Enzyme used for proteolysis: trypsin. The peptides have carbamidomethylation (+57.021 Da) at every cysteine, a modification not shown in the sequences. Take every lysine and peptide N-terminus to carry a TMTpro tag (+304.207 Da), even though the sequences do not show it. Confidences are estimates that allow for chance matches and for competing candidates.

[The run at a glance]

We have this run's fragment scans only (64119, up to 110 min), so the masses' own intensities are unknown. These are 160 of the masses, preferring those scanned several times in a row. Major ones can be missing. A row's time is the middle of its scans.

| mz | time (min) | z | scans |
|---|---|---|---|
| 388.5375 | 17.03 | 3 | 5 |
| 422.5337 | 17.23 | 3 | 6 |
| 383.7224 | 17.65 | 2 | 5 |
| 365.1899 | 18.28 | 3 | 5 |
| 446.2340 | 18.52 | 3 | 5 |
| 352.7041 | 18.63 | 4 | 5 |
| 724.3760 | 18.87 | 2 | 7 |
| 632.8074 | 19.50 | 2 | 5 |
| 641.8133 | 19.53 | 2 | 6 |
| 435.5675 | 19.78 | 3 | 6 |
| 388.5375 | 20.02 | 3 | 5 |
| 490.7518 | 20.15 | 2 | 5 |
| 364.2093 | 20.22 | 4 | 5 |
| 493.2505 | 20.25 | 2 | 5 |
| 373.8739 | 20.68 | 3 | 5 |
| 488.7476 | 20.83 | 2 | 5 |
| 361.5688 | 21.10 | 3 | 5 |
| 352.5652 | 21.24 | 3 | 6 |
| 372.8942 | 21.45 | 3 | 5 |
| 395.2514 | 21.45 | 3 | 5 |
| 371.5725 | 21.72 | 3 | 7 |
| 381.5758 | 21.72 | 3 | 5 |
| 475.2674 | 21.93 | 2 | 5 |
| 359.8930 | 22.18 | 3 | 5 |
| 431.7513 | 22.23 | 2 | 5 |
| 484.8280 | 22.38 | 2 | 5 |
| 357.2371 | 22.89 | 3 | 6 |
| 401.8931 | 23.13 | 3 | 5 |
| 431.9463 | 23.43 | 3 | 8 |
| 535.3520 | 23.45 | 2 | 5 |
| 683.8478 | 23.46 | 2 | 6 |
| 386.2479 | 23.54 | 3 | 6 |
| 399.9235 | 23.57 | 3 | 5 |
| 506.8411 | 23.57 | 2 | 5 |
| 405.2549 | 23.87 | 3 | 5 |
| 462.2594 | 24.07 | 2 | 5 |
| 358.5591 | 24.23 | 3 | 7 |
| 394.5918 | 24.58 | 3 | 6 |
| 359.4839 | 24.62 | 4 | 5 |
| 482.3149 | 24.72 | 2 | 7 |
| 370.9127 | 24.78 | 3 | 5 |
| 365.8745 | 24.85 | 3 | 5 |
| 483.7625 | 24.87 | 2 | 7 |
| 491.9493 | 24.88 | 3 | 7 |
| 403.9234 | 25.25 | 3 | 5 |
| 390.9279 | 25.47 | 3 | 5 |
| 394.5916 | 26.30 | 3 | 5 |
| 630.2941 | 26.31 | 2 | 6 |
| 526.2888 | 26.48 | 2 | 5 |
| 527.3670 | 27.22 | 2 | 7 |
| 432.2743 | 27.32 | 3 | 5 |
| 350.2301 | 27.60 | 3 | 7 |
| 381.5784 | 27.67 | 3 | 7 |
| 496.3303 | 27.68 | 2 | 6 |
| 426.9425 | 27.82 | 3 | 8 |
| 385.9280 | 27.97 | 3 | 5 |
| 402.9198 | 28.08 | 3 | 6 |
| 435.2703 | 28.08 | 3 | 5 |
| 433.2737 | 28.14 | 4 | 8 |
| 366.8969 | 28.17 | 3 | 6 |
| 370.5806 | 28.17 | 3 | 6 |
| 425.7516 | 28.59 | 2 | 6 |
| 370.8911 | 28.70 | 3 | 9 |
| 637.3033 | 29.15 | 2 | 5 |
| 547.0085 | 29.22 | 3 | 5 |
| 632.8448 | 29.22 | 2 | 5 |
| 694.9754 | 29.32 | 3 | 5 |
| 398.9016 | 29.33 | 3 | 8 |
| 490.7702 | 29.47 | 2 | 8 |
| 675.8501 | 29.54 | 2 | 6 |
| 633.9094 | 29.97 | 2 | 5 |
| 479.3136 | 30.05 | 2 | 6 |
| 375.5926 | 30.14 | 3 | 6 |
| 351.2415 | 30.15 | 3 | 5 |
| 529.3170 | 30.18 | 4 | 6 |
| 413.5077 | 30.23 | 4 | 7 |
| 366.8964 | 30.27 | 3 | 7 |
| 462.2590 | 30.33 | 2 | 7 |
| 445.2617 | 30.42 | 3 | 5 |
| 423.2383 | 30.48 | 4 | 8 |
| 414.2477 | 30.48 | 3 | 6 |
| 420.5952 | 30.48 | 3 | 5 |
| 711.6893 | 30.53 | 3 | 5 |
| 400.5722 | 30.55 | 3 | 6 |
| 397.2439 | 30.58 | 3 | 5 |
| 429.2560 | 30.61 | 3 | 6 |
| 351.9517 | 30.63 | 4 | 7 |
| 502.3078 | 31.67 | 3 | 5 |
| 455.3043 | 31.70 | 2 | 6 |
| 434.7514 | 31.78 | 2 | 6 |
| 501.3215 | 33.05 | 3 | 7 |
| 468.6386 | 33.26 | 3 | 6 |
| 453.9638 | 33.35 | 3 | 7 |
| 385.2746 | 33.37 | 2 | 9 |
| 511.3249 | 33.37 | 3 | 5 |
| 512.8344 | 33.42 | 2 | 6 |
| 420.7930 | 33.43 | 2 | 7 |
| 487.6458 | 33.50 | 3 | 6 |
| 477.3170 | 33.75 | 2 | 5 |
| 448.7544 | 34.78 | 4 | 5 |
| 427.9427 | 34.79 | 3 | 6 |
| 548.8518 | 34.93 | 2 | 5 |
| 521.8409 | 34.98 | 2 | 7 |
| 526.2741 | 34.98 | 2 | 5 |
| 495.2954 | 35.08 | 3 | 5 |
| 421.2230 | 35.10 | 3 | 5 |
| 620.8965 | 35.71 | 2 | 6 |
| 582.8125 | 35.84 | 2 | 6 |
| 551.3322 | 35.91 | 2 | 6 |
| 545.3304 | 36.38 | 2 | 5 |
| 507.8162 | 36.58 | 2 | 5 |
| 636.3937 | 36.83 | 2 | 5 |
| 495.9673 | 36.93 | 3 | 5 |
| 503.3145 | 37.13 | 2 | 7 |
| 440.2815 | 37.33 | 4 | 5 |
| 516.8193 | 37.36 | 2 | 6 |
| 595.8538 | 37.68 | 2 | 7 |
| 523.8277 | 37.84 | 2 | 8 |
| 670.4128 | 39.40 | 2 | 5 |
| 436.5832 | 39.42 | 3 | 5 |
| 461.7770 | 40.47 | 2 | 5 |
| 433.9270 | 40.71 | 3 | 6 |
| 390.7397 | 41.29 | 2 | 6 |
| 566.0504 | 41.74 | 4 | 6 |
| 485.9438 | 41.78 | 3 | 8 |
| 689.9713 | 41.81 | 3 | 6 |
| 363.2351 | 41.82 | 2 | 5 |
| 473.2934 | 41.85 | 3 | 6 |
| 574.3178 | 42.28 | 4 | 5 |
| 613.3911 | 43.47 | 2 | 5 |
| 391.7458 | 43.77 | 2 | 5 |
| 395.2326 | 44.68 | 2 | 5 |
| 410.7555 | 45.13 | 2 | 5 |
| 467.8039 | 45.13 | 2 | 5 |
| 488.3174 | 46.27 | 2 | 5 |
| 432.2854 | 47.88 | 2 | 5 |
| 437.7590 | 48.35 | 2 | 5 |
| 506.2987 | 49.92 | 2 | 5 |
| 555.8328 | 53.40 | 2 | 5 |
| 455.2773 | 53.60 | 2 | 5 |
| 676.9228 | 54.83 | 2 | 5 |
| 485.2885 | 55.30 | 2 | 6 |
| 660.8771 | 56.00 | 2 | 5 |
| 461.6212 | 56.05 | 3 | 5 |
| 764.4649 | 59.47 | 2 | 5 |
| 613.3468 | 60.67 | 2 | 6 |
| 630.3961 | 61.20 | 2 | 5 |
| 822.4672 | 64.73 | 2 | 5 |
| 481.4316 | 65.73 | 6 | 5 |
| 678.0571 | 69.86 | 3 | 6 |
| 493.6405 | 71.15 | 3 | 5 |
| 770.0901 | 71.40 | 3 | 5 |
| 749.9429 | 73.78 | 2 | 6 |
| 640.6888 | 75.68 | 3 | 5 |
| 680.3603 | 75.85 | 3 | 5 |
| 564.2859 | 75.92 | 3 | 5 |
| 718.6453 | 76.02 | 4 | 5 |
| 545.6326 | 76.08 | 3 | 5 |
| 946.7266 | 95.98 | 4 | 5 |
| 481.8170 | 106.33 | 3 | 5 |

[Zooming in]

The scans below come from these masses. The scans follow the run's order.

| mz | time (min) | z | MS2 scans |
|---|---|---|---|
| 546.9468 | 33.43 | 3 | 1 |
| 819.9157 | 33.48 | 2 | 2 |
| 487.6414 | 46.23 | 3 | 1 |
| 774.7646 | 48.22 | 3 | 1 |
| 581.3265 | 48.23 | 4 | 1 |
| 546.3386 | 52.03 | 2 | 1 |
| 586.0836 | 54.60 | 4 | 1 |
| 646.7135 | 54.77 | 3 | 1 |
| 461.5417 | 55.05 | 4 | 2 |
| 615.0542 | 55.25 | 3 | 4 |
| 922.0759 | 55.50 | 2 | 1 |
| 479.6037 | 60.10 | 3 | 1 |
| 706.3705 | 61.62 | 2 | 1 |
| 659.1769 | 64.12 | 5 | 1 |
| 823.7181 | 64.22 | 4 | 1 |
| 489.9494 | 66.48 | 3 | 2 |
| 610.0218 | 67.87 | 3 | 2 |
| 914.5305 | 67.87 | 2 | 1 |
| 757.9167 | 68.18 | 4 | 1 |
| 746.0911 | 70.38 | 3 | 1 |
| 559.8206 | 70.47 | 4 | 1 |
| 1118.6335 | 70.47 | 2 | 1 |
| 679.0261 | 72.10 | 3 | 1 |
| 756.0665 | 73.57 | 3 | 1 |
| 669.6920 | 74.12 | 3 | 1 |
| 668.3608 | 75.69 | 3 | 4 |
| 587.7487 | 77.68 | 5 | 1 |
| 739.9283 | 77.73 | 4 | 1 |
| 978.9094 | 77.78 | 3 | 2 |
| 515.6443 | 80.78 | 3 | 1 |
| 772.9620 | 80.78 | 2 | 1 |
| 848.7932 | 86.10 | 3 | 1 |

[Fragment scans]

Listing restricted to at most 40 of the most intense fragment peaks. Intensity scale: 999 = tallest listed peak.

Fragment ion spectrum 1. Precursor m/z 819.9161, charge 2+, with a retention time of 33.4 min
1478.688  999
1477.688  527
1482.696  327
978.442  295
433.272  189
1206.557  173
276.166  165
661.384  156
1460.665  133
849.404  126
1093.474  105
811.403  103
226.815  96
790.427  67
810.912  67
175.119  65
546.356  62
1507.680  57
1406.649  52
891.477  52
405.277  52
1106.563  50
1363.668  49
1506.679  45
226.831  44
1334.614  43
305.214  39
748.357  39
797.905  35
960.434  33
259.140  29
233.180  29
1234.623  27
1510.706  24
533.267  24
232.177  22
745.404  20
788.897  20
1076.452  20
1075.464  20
Fragment annotation:
  175.119 y1
  276.166 y2
  533.267 y4
  748.357 y6
  849.404 y7
  978.442 y8
  1093.474 y9
  1206.557 y10
  433.272 b1
  546.356 b2
  661.384 b3
  790.427 b4
  891.477 b5
  1106.563 b7
  1234.623 b8
  1363.668 b9
  259.140 y2-17
  960.434 y8-18
  1075.464 y9-18
  1076.452 y9-17
  405.277 a1
  810.912 parent-18^2+
  811.403 parent-17^2+
  305.214 intact tag
Suggested sequence: QLDETSQQETR
Estimated confidence: high

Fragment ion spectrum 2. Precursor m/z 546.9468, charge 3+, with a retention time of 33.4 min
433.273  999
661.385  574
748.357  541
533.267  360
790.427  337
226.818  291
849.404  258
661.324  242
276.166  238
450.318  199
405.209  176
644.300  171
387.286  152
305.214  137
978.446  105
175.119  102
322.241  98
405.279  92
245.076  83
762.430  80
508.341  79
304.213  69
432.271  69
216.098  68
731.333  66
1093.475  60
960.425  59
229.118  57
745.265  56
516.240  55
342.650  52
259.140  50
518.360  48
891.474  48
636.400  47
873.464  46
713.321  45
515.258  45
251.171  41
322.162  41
Same neutral mass as scan 1, at another charge and at about the same time. Recurring here: that scan's b5, y1, y2, y4, y6, y7, y8 and y9.
Fragment annotation:
  175.119 y1
  276.166 y2
  405.209 y3
  533.267 y4
  661.324 y5
  748.357 y6
  849.404 y7
  978.446 y8
  1093.475 y9
  433.273 b1
  661.385 b3
  790.427 b4
  891.474 b5
  259.140 y2-17
  515.258 y4-18
  516.240 y4-17
  644.300 y5-17
  322.162 y5-18^2+
  731.333 y6-17
  873.464 b5-18
  405.279 a1
  518.360 a2
  762.430 a4
  216.098 int(SQ)
  229.118 int(LD)
  245.076 int(DE)
  305.214 intact tag
Suggested sequence: QLDETSQQETR
Estimated confidence: high

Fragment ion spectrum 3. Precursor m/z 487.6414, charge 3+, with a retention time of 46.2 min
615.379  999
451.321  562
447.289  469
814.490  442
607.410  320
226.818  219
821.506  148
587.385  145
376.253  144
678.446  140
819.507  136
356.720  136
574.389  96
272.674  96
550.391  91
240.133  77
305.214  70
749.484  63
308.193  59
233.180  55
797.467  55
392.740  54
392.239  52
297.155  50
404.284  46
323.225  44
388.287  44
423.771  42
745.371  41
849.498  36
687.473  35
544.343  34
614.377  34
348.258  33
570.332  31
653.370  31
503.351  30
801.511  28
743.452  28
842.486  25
Fragment annotation:
  451.321 y1
  550.391 y2
  607.410 y3
  678.446 y4
  749.484 y5
  423.771 y6^2+
  376.253 b1
  447.289 b2
  544.343 b3
  615.379 b4
  348.258 a1
  587.385 a4
  240.133 int(APA)
  297.155 int(PAAG)
  305.214 intact tag
Suggested sequence: AAPAPAAGVK
Estimated confidence: high

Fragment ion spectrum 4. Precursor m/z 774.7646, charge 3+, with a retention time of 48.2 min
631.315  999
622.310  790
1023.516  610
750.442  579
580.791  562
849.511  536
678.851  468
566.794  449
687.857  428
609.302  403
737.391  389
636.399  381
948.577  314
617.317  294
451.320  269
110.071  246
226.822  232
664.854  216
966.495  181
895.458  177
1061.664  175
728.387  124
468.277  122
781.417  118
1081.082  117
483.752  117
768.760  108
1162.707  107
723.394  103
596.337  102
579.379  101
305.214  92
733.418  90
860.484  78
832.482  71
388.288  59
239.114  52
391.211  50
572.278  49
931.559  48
Fragment annotation:
  451.320 y1
  579.379 y2
  636.399 y3
  750.442 y4
  849.511 y5
  948.577 y6
  1061.664 y7
  1162.707 y8
  468.277 b1
  596.337 b2
  781.417 b5
  895.458 b6
  966.495 b7
  1023.516 b8
  580.791 b9^2+
  631.315 b10^2+
  687.857 b11^2+
  737.391 b12^2+
  733.418 y4-17
  832.482 y5-17
  931.559 y6-17
  572.278 b9-17^2+
  622.310 b10-18^2+
  678.851 b11-18^2+
  728.387 b12-18^2+
  768.760 parent-18^3+
  239.114 int(HT)
  110.071 imm H
  305.214 intact tag
Suggested sequence: YQGGANAGHTLVVNGQK
Estimated confidence: high

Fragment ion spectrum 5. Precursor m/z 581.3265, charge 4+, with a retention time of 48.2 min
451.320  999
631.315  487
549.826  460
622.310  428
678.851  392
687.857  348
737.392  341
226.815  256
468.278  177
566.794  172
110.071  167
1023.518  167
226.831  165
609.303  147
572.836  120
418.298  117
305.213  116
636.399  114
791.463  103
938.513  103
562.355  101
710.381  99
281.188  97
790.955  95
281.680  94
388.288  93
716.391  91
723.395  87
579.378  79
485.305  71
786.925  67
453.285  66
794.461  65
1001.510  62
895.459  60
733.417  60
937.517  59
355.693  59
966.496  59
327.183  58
Same neutral mass as scan 4, in a different charge state and at about the same time. Recurring here: scan 4's b7, b8, b10^2+, b11^2+, b12^2+, y1, y2 and y3.
Fragment annotation:
  451.320 y1
  579.378 y2
  636.399 y3
  468.278 b1
  710.381 b4
  895.459 b6
  966.496 b7
  1023.518 b8
  631.315 b10^2+
  687.857 b11^2+
  737.392 b12^2+
  786.925 b13^2+
  562.355 y2-17
  281.680 y2-17^2+
  733.417 y4-17
  622.310 b10-18^2+
  678.851 b11-18^2+
  110.071 imm H
  305.213 intact tag
Suggested sequence: YQGGANAGHTLVVNGQK
Estimated confidence: high

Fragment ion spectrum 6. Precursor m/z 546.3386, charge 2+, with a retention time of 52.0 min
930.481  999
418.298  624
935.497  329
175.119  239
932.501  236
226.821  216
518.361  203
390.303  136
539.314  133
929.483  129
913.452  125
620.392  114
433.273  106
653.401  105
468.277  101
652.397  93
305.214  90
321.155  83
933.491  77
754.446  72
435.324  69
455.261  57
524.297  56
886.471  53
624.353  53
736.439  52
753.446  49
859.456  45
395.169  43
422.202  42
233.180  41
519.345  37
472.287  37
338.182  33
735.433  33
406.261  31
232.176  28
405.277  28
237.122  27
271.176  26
Fragment annotation:
  175.119 y1
  472.287 y4
  406.261 b1
  519.345 b2
  620.392 b3
  271.176 y2-17
  455.261 y4-17
  305.214 intact tag
Suggested sequence: TLTPSLR
Estimated confidence: fairly high

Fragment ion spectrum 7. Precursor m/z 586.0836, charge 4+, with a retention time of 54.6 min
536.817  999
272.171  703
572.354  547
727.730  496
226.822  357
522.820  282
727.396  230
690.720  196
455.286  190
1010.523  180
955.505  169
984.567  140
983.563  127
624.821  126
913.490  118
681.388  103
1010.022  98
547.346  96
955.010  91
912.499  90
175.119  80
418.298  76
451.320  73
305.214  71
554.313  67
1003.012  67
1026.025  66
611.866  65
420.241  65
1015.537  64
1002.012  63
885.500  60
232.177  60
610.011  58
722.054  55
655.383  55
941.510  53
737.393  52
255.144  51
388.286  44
Fragment annotation:
  175.119 y1
  272.171 y2
  624.821 y10^2+
  418.298 b1
  547.346 b4^2+
  611.866 b5^2+
  655.383 b6^2+
  610.011 b10^3+
  690.720 b12^3+
  255.144 y2-17
  1015.537 y8-17
  305.214 intact tag
Suggested sequence: IQKDESFTNRLEPR
Estimated confidence: high

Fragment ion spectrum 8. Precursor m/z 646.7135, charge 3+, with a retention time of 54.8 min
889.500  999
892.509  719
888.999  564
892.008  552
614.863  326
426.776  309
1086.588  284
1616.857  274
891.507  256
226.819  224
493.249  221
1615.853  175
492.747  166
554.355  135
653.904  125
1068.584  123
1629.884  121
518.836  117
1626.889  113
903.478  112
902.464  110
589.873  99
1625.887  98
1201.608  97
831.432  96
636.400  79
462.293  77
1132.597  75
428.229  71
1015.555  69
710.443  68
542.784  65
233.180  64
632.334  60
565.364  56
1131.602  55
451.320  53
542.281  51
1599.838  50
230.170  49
Fragment annotation:
  632.334 y5
  831.432 y7
  902.464 y8
  1015.555 y9
  1086.588 y10
  1201.608 y11
  426.776 b2^2+
  462.293 b3^2+
  518.836 b4^2+
  554.355 b5^2+
  589.873 b6^2+
  653.904 b7^2+
  710.443 b8^2+
  1068.584 y10-18
Suggested sequence: KDALAAQLQSER
Estimated confidence: high

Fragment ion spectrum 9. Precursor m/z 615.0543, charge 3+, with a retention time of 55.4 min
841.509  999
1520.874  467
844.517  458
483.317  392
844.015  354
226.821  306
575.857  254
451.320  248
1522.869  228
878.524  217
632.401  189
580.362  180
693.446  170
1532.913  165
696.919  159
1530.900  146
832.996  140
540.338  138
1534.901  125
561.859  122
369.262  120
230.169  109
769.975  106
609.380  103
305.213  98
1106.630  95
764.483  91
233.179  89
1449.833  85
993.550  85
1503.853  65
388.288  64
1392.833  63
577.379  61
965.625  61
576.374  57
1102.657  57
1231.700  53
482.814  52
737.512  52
Fragment annotation:
  451.320 y1
  580.362 y2
  693.446 y3
  764.483 y4
  878.524 y5
  993.550 y6
  1106.630 y7
  737.512 b1
  369.262 b1^2+
  965.625 b3
  483.317 b3^2+
  540.338 b4^2+
  575.857 b5^2+
  632.401 b6^2+
  1392.833 b7
  696.919 b7^2+
  609.380 parent-17^3+
  305.213 intact tag
Suggested sequence: KIDNALEK
Estimated confidence: high

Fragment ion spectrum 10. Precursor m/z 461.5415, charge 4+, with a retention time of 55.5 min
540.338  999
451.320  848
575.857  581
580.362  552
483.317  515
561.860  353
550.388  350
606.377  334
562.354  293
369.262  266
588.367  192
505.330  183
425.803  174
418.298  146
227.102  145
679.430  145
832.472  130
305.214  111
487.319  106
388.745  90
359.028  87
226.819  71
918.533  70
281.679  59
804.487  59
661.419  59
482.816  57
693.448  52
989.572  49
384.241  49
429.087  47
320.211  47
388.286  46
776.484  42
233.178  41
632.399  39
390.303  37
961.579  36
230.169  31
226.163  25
Same neutral mass as scan 9, in a different charge state and at about the same time. The peaks in common include scan 9's b1^2+, b3^2+, b4^2+, b5^2+, b6^2+, y1, y2 and y3.
Fragment annotation:
  451.320 y1
  226.163 y1^2+
  580.362 y2
  693.448 y3
  369.262 b1^2+
  425.803 b2^2+
  483.317 b3^2+
  540.338 b4^2+
  575.857 b5^2+
  632.399 b6^2+
  562.354 y2-18
  281.679 y2-18^2+
  305.214 intact tag
Suggested sequence: KIDNALEK
Estimated confidence: high
Probable second peptide in the scan: LSTPEVK, 3+, precursor 461.29. Ions: b2 505.330, y2 550.388, b3 606.377, y3 679.430, y4 776.484, b5 832.472

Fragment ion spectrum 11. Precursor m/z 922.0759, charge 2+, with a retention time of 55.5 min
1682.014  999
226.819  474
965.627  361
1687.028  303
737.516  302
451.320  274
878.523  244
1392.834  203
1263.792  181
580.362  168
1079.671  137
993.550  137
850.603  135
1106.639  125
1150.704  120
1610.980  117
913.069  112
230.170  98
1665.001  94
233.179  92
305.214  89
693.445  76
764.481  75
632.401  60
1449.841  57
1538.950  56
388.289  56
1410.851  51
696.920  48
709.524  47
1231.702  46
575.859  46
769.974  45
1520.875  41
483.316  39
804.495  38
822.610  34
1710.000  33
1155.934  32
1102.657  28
Same neutral mass as scan 10, at another charge and at about the same time. The peaks in common include scan 10's b5^2+, b6^2+, y1, y2 and y3.
Fragment annotation:
  451.320 y1
  580.362 y2
  693.445 y3
  764.481 y4
  878.523 y5
  993.550 y6
  1106.639 y7
  737.516 b1
  850.603 b2
  965.627 b3
  1079.671 b4
  1150.704 b5
  575.859 b5^2+
  1263.792 b6
  632.401 b6^2+
  1392.834 b7
  696.920 b7^2+
  709.524 a1
  822.610 a2
  913.069 parent-18^2+
  305.214 intact tag
Suggested sequence: KIDNALEK
Estimated confidence: high

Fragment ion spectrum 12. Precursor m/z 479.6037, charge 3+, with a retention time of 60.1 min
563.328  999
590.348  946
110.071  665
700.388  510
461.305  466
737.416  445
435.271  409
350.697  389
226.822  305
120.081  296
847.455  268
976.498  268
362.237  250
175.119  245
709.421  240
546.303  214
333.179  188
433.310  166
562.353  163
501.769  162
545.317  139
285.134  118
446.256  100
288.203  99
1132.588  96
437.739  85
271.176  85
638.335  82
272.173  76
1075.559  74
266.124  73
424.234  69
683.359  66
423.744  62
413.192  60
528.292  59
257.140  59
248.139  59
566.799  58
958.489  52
Fragment annotation:
  175.119 y1
  288.203 y2
  435.271 y3
  563.328 y4
  700.388 y5
  350.697 y5^2+
  847.455 y6
  424.234 y6^2+
  976.498 y7
  1075.559 y8
  362.237 b1
  461.305 b2
  590.348 b3
  737.416 b4
  437.739 b5^2+
  501.769 b6^2+
  271.176 y2-17
  545.317 y4-18
  546.303 y4-17
  683.359 y5-17
  958.489 y7-18
  433.310 a2
  562.353 a3
  709.421 a4
  257.140 int(FH-28)
  266.124 int(HQ)
  285.134 int(FH)
  413.192 int(FHQ)
  110.071 imm H
  120.081 imm F
Suggested sequence: GVEFHQFIR
Estimated confidence: high

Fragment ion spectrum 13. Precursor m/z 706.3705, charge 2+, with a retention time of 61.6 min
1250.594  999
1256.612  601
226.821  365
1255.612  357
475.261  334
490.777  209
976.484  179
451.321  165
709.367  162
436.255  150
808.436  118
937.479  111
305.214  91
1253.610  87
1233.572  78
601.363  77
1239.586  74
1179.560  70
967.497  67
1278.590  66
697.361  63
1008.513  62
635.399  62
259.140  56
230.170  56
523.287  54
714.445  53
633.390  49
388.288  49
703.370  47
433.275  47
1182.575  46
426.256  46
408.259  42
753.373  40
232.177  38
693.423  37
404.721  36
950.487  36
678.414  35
Fragment annotation:
  475.261 y4
  703.370 y6
  976.484 y8
  436.255 b1
  523.287 b2
  709.367 b3
  808.436 b4
  937.479 b5
  1008.513 b6
  259.140 y2-17
  408.259 a1
  697.361 parent-18^2+
  305.214 intact tag
Suggested sequence: MSWVEAQTR
Estimated confidence: high

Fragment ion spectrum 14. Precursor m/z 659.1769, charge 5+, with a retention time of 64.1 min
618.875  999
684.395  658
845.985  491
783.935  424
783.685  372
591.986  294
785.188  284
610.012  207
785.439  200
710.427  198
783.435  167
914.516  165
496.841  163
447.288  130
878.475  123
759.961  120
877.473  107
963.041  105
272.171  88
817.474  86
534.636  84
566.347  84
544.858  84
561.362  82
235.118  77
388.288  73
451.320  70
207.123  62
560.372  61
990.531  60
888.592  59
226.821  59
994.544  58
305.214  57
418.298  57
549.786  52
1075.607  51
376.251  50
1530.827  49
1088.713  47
Fragment annotation:
  272.171 y2
  888.592 y5
  1088.713 y7
  544.858 y7^2+
  710.427 y10^2+
  759.961 y11^2+
  817.474 y12^2+
  845.985 y13^2+
  914.516 y14^2+
  610.012 y14^3+
  963.041 y15^2+
  376.251 b1
  447.288 b2
  560.372 b3
  496.841 b4^2+
  561.362 b5^2+
  618.875 b6^2+
  684.395 b7^2+
  534.636 b9^3+
  591.986 b11^3+
  878.475 b11-18^2+
  207.123 int(PH-28)
  235.118 int(PH)
  305.214 intact tag
Suggested sequence: AAIKEDMPHGDVTTESLALKPR
Estimated confidence: high

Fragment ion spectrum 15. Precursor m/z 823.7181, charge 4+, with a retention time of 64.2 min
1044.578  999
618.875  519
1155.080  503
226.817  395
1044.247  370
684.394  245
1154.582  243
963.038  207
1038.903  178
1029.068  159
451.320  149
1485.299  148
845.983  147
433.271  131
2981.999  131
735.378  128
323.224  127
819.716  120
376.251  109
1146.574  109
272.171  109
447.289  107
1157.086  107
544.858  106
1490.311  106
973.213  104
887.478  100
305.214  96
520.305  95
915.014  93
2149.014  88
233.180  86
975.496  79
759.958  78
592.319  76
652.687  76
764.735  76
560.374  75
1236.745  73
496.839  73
Same neutral mass as scan 14, at another charge and at about the same time. Shared peaks include that scan's b4^2+, b6^2+, b7^2+, y2, y7^2+, y11^2+, y13^2+ and y15^2+.
Fragment annotation:
  272.171 y2
  544.858 y7^2+
  759.958 y11^2+
  845.983 y13^2+
  963.038 y15^2+
  376.251 b1
  447.289 b2
  560.374 b3
  496.839 b4^2+
  1236.745 b6
  618.875 b6^2+
  684.394 b7^2+
  887.478 b11^2+
  735.378 b15^3+
  305.214 intact tag
Suggested sequence: AAIKEDMPHGDVTTESLALKPR
Estimated confidence: fairly high

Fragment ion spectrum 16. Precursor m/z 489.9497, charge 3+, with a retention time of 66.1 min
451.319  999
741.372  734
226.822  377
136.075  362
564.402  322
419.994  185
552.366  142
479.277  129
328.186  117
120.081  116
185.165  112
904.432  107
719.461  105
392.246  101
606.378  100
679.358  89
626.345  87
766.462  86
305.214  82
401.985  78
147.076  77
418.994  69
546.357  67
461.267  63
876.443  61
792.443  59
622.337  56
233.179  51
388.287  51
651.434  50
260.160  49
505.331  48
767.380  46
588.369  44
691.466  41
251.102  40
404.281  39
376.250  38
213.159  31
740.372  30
Fragment annotation:
  451.319 y1
  564.402 y2
  392.246 b1
  479.277 b2
  626.345 b3
  741.372 b4
  904.432 b5
  461.267 b2-18
  876.443 a5
  120.081 imm F
  136.075 imm Y
  305.214 intact tag
Suggested sequence: SSFDYLK
Estimated confidence: high

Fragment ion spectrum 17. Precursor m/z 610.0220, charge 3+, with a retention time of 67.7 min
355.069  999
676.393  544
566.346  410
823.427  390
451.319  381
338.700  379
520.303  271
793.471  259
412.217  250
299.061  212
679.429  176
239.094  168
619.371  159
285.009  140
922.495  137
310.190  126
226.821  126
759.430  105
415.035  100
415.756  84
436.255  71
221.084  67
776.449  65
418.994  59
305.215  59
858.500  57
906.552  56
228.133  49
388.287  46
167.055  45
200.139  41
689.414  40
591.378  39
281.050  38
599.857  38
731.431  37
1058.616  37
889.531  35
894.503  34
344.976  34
Fragment annotation:
  451.319 y1
  566.346 y2
  679.429 y3
  793.471 y4
  906.552 y5
  520.303 b2
  619.371 b3
  676.393 b4
  823.427 b5
  922.495 b6
  776.449 y4-17
  889.531 y5-17
  759.430 b5-64
  858.500 b6-64
  591.378 a3
  894.503 a6
  200.139 int(QV-28)
  228.133 int(QV)
  305.215 intact tag
Suggested sequence: SQVGM[+15.9949]VLNLDK
Estimated confidence: high

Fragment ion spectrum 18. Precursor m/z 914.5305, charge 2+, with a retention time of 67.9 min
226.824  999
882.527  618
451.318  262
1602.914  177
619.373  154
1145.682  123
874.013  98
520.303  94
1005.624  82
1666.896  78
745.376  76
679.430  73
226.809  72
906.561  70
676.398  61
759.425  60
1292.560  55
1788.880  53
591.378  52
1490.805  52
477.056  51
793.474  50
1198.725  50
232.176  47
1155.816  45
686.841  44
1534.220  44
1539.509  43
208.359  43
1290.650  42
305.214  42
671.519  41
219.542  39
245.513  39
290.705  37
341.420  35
Same neutral mass as scan 17, at another charge and at about the same time. Shared peaks include scan 17's b2, b3, b4, y1, y3, y4 and y5.
Fragment annotation:
  451.318 y1
  679.430 y3
  793.474 y4
  906.561 y5
  1005.624 y6
  520.303 b2
  619.373 b3
  676.398 b4
  1145.682 y8-64
  591.378 a3
  882.527 parent-64^2+
  305.214 intact tag
Suggested sequence: SQVGM[+15.9949]VLNLDK
Estimated confidence: high

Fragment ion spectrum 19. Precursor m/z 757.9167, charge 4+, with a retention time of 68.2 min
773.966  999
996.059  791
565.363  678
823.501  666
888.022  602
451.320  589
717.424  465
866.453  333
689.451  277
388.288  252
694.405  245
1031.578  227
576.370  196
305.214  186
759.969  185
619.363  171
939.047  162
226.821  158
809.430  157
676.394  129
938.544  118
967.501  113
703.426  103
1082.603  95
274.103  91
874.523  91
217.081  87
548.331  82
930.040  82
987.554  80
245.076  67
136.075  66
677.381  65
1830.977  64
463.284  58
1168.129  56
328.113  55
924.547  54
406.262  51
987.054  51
Fragment annotation:
  451.320 y1
  565.363 y2
  694.405 y3
  809.430 y4
  866.453 y5
  967.501 y6
  406.262 b1
  463.284 b2
  576.370 b3
  689.451 b4
  619.363 b8^2+
  717.424 b10^2+
  773.966 b11^2+
  823.501 b12^2+
  888.022 b13^2+
  938.544 b14^2+
  996.059 b15^2+
  1031.578 b16^2+
  1168.129 b19^2+
  548.331 y2-17
  676.394 y3-18
  677.381 y3-17
  930.040 b14-17^2+
  987.054 b15-18^2+
  987.554 b15-17^2+
  217.081 int(TD)
  245.076 int(DE)
  274.103 int(TGD)
  136.075 imm Y
  305.214 intact tag
  939.047 b14^2+ isotope
Suggested sequence: TGLLYTQRPVIVETDATGDENK
Estimated confidence: high

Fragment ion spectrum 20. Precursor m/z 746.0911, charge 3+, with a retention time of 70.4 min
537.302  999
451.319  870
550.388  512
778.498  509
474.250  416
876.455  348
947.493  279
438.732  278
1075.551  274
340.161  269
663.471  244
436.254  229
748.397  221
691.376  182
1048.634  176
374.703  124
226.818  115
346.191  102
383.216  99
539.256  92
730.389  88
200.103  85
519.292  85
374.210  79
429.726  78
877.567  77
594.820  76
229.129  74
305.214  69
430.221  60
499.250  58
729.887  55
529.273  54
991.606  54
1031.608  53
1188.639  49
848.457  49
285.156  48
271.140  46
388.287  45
Fragment annotation:
  451.319 y1
  550.388 y2
  663.471 y3
  778.498 y4
  877.567 y5
  991.606 y6
  1048.634 y7
  436.254 b1
  537.302 b2
  691.376 b4
  748.397 b5
  876.455 b6
  947.493 b7
  1075.551 b8
  1188.639 b9
  1031.608 y7-17
  519.292 b2-18
  730.389 b5-18
  848.457 a6
  200.103 int(QA)
  271.140 int(GNV)
  285.156 int(IGN)
  340.161 int(PGGQ)
  539.256 int(PGGQAQ)
  305.214 intact tag
Suggested sequence: MTPGGQAQIGNVDLVK
Estimated confidence: high

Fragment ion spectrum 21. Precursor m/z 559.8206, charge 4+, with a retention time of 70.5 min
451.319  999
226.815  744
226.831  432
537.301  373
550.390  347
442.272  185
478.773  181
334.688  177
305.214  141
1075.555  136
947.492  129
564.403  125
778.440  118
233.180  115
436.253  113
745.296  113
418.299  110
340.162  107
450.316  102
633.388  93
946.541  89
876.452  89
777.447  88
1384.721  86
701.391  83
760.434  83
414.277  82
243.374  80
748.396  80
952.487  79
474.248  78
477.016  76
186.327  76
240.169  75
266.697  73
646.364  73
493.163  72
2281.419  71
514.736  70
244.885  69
Same neutral mass as scan 20, in a different charge state and at about the same time. Recurring here: scan 20's b1, b2, b5, b6, b7, b8, y1 and y2.
Fragment annotation:
  451.319 y1
  550.390 y2
  436.253 b1
  537.301 b2
  748.396 b5
  876.452 b6
  947.492 b7
  1075.555 b8
  340.162 int(PGGQ)
  305.214 intact tag
Suggested sequence: MTPGGQAQIGNVDLVK
Estimated confidence: high

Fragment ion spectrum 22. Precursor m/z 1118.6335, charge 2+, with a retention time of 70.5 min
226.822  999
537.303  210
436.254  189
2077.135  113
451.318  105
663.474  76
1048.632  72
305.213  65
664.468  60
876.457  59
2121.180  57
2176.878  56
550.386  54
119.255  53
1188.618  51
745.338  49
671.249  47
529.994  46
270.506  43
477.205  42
The same neutral mass as scan 21, at another charge and at about the same time. Recurring here: that scan's b1, b2, b6, y1 and y2.
Fragment annotation:
  451.318 y1
  550.386 y2
  663.474 y3
  1048.632 y7
  436.254 b1
  537.303 b2
  876.457 b6
  305.213 intact tag
Suggested sequence: MTPGGQAQIGNVDLVK
Estimated confidence: fairly high

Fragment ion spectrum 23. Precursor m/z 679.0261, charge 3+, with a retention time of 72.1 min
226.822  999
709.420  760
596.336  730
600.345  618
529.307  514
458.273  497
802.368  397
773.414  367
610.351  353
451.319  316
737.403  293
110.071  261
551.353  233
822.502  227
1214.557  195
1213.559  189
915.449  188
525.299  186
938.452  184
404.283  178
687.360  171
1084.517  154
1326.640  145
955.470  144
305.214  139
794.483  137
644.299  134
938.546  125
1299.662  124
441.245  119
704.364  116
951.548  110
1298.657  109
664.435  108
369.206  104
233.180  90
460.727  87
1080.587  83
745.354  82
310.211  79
Fragment annotation:
  458.273 y4
  529.307 y5
  600.345 y6
  737.403 y7
  369.206 y7^2+
  955.470 y8
  1084.517 y9
  1213.559 y10
  1326.640 y11
  525.299 b2
  596.336 b3
  709.420 b4
  822.502 b5
  951.548 b6
  1080.587 b7
  1298.657 b8
  441.245 y4-17
  938.452 y8-17
  110.071 imm H
  305.214 intact tag
  1214.557 y10 isotope
  1299.662 b8 isotope
Suggested sequence: GYALLEEW[+31.9898]HAAPSVR
Estimated confidence: fairly high

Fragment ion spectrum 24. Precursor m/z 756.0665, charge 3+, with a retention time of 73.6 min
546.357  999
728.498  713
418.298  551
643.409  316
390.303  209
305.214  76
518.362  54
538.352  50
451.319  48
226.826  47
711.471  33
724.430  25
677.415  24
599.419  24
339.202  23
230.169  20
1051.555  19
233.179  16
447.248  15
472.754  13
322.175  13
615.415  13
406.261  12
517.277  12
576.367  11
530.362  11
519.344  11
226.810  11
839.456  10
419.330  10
Fragment annotation:
  451.319 y1
  538.352 y2
  724.430 y3
  839.456 y4
  406.261 b1
  519.344 b2
  576.367 b3
  677.415 b4
  1051.555 b8
  305.214 intact tag
Suggested sequence: TLGTN[+0.9840]TSAFAGTDWSK
Estimated confidence: fairly high

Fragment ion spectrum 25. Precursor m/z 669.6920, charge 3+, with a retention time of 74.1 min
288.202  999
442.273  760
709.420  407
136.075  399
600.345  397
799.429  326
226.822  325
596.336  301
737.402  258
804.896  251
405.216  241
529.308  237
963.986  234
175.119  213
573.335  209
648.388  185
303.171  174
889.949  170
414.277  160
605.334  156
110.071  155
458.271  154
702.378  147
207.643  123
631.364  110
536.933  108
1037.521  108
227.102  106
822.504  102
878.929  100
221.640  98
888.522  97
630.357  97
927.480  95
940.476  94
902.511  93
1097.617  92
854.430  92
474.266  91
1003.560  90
Relative to scan 23, the neutral mass is about 28.00 Da lighter. Shared peaks include that scan's b3, b4, b5, y4, y5, y6 and y7. Shifted by that mass: scan 23's y8 to 927.480.
Fragment annotation:
  175.119 y1
  458.271 y4
  529.308 y5
  600.345 y6
  737.402 y7
  927.480 y8
  596.336 b3
  709.420 b4
  822.504 b5
  110.071 imm H
  136.075 imm Y
Suggested sequence: GYALLEEW[+3.9949]HAAPSVR
Estimated confidence: fairly high

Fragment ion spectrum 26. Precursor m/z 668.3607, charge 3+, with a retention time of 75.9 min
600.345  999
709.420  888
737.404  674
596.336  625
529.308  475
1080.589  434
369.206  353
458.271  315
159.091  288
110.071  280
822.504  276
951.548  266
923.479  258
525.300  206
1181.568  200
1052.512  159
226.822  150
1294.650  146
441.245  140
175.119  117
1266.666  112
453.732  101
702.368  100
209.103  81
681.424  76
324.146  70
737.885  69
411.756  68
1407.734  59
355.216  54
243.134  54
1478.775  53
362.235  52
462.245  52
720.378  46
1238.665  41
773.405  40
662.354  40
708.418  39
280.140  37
Relative to scan 25, the neutral mass is about 3.99 Da lighter. The peaks in common include scan 25's b3, b4, b5, y1, y4, y5, y6 and y7. Shifted by that mass: scan 25's y8 to 923.479.
Fragment annotation:
  175.119 y1
  458.271 y4
  529.308 y5
  600.345 y6
  737.404 y7
  369.206 y7^2+
  923.479 y8
  462.245 y8^2+
  1181.568 y10
  1294.650 y11
  1407.734 y12
  1478.775 y13
  362.235 b1
  525.300 b2
  596.336 b3
  709.420 b4
  822.504 b5
  951.548 b6
  1080.589 b7
  1266.666 b8
  702.368 b9^2+
  737.885 b10^2+
  773.405 b11^2+
  441.245 y4-17
  720.378 y7-17
  453.732 y8-17^2+
  681.424 a4
  1238.665 a8
  662.354 parent-18^3+
  209.103 int(HA)
  243.134 int(LE)
  280.140 int(HAA)
  324.146 int(WH)
  110.071 imm H
  159.091 imm W
Suggested sequence: GYALLEEWHAAPSVR
Estimated confidence: high

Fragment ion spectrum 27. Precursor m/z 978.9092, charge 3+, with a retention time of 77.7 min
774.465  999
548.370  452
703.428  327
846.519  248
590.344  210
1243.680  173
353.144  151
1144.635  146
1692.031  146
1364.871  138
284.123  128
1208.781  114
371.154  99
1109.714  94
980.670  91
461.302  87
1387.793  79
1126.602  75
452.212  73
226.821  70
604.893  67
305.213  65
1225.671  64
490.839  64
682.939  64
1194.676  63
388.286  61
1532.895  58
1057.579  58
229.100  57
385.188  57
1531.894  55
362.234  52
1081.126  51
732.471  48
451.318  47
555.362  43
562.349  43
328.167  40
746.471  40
Fragment annotation:
  451.318 y1
  548.370 y2
  980.670 y3
  490.839 y3^2+
  1109.714 y4
  555.362 y4^2+
  1208.781 y5
  604.893 y5^2+
  1364.871 y7
  682.939 y7^2+
  732.471 y8^2+
  1692.031 y10
  846.519 y10^2+
  1081.126 y15^2+
  362.234 b1
  461.302 b2
  590.344 b3
  703.428 b4
  774.465 b5
  1057.579 b8
  1243.680 b10
  1126.602 b9-18
  1225.671 b10-18
  562.349 a3
  746.471 a5
  229.100 int(PM)
  284.123 int(PGE)
  328.167 int(VPM)
  371.154 int(PGES)
  385.188 int(PMVG)
  305.213 intact tag
Suggested sequence: GVELAPGESVPMVGVVEKPK
Estimated confidence: high

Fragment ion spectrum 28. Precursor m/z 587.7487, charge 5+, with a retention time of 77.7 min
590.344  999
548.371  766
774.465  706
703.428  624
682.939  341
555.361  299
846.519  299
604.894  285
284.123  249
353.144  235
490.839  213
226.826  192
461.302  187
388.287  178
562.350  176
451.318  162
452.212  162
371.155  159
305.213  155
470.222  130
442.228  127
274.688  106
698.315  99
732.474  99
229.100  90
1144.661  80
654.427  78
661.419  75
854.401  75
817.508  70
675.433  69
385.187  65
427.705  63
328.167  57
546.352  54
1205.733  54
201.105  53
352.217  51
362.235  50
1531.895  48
The same neutral mass as scan 27, at another charge and at about the same time. The peaks in common include scan 27's y1, y2, y3^2+, y4^2+, y5^2+, y7^2+, y8^2+ and y10^2+.
Fragment annotation:
  451.318 y1
  548.371 y2
  274.688 y2^2+
  490.839 y3^2+
  555.361 y4^2+
  604.894 y5^2+
  654.427 y6^2+
  682.939 y7^2+
  732.474 y8^2+
  846.519 y10^2+
  362.235 b1
  461.302 b2
  590.344 b3
  703.428 b4
  774.465 b5
  546.352 y4-18^2+
  562.350 a3
  675.433 a4
  201.105 int(PM-28)
  229.100 int(PM)
  284.123 int(PGE)
  328.167 int(VPM)
  371.155 int(PGES)
  385.187 int(PMVG)
  470.222 int(PGESV)
  661.419 int(VEK)
  305.213 intact tag
Suggested sequence: GVELAPGESVPMVGVVEKPK
Estimated confidence: high

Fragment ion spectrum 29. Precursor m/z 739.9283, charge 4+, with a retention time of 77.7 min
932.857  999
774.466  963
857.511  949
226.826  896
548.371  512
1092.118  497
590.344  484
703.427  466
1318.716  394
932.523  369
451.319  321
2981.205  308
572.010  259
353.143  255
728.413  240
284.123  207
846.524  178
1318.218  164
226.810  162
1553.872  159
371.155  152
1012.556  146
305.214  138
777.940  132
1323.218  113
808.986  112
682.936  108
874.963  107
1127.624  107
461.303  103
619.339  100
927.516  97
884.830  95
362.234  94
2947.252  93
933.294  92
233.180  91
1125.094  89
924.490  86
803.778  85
Fragment annotation: no assignments
Suggested sequence: unassigned

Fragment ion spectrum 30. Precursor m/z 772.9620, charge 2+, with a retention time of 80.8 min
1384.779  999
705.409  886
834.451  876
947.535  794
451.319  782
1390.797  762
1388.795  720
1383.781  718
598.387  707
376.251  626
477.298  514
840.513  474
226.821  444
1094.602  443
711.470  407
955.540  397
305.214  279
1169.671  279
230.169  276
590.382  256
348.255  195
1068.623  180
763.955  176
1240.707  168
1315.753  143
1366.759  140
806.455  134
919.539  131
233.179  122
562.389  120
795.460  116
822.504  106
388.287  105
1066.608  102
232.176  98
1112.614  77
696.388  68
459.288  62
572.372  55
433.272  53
Fragment annotation:
  451.319 y1
  598.387 y2
  711.470 y3
  840.513 y4
  955.540 y5
  1068.623 y6
  1169.671 y7
  376.251 b1
  477.298 b2
  590.382 b3
  705.409 b4
  834.451 b5
  947.535 b6
  1094.602 b7
  822.504 y4-18
  459.288 b2-18
  572.372 b3-18
  348.255 a1
  562.389 a3
  806.455 a5
  919.539 a6
  1066.608 a7
  763.955 parent-18^2+
  305.214 intact tag
Suggested sequence: ATIDELFK
Estimated confidence: high

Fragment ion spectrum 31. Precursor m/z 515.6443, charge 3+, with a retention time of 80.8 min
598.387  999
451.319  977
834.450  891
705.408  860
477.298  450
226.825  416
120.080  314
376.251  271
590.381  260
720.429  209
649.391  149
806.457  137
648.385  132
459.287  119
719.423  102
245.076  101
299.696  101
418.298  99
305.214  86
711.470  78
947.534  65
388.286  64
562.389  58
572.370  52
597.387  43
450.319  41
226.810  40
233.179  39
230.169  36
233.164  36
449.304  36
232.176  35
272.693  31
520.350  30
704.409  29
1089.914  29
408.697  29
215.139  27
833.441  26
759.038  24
The same neutral mass as scan 30, at another charge and at about the same time. The peaks in common include scan 30's b2, b3, b4, b5, b6, y1, y2 and y3.
Fragment annotation:
  451.319 y1
  598.387 y2
  299.696 y2^2+
  711.470 y3
  376.251 b1
  477.298 b2
  590.381 b3
  705.408 b4
  834.450 b5
  947.534 b6
  459.287 b2-18
  572.370 b3-18
  449.304 a2
  562.389 a3
  806.457 a5
  215.139 int(TI)
  245.076 int(DE)
  120.080 imm F
  305.214 intact tag
Suggested sequence: ATIDELFK
Estimated confidence: high

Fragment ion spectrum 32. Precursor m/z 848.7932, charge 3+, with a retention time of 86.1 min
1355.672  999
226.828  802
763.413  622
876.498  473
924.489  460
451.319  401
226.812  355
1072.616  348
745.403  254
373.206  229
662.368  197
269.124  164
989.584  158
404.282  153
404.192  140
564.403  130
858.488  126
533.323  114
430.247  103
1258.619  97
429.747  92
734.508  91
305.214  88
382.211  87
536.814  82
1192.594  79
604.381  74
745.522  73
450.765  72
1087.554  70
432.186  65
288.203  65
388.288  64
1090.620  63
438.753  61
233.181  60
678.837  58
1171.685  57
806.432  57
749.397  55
Fragment annotation:
  288.203 y2
  924.489 y8
  1087.554 y9
  1258.619 y11
  1355.672 y12
  404.282 b1
  533.323 b2
  662.368 b3
  763.413 b4
  876.498 b5
  989.584 b6
  1090.620 b7
  745.403 b4-18
  858.488 b5-18
  1072.616 b7-18
  1171.685 b8-18
  269.124 int(PGN)
  432.186 int(PGNY)
  305.214 intact tag
Suggested sequence: VEETLLTVPGNYPAYYAAIR
Estimated confidence: high

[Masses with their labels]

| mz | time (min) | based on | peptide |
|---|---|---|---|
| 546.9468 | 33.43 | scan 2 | QLDETSQQETR |
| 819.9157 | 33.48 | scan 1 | QLDETSQQETR |
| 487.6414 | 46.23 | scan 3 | AAPAPAAGVK |
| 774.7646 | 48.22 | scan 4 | YQGGANAGHTLVVNGQK |
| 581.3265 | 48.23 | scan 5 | YQGGANAGHTLVVNGQK |
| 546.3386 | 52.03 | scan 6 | TLTPSLR |
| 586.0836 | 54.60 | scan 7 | IQKDESFTNRLEPR |
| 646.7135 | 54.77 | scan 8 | KDALAAQLQSER |
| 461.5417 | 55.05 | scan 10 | KIDNALEK |
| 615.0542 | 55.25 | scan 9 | KIDNALEK |
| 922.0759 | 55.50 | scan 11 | KIDNALEK |
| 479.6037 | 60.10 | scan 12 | GVEFHQFIR |
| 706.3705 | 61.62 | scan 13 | MSWVEAQTR |
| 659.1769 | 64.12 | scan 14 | AAIKEDMPHGDVTTESLALKPR |
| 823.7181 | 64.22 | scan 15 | AAIKEDMPHGDVTTESLALKPR |
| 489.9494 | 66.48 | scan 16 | SSFDYLK |
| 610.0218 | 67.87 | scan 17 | SQVGM[+15.9949]VLNLDK |
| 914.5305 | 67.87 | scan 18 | SQVGM[+15.9949]VLNLDK |
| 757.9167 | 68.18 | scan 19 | TGLLYTQRPVIVETDATGDENK |
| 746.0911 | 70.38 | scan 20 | MTPGGQAQIGNVDLVK |
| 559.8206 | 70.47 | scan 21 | MTPGGQAQIGNVDLVK |
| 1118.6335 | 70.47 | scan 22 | MTPGGQAQIGNVDLVK |
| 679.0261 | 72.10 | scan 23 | GYALLEEW[+31.9898]HAAPSVR |
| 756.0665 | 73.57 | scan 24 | TLGTN[+0.9840]TSAFAGTDWSK |
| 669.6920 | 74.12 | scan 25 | GYALLEEW[+3.9949]HAAPSVR |
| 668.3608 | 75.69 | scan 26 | GYALLEEWHAAPSVR |
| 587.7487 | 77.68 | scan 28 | GVELAPGESVPMVGVVEKPK |
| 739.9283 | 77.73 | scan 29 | unknown |
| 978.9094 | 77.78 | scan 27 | GVELAPGESVPMVGVVEKPK |
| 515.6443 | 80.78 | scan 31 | ATIDELFK |
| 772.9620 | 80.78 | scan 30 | ATIDELFK |
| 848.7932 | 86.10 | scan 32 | VEETLLTVPGNYPAYYAAIR |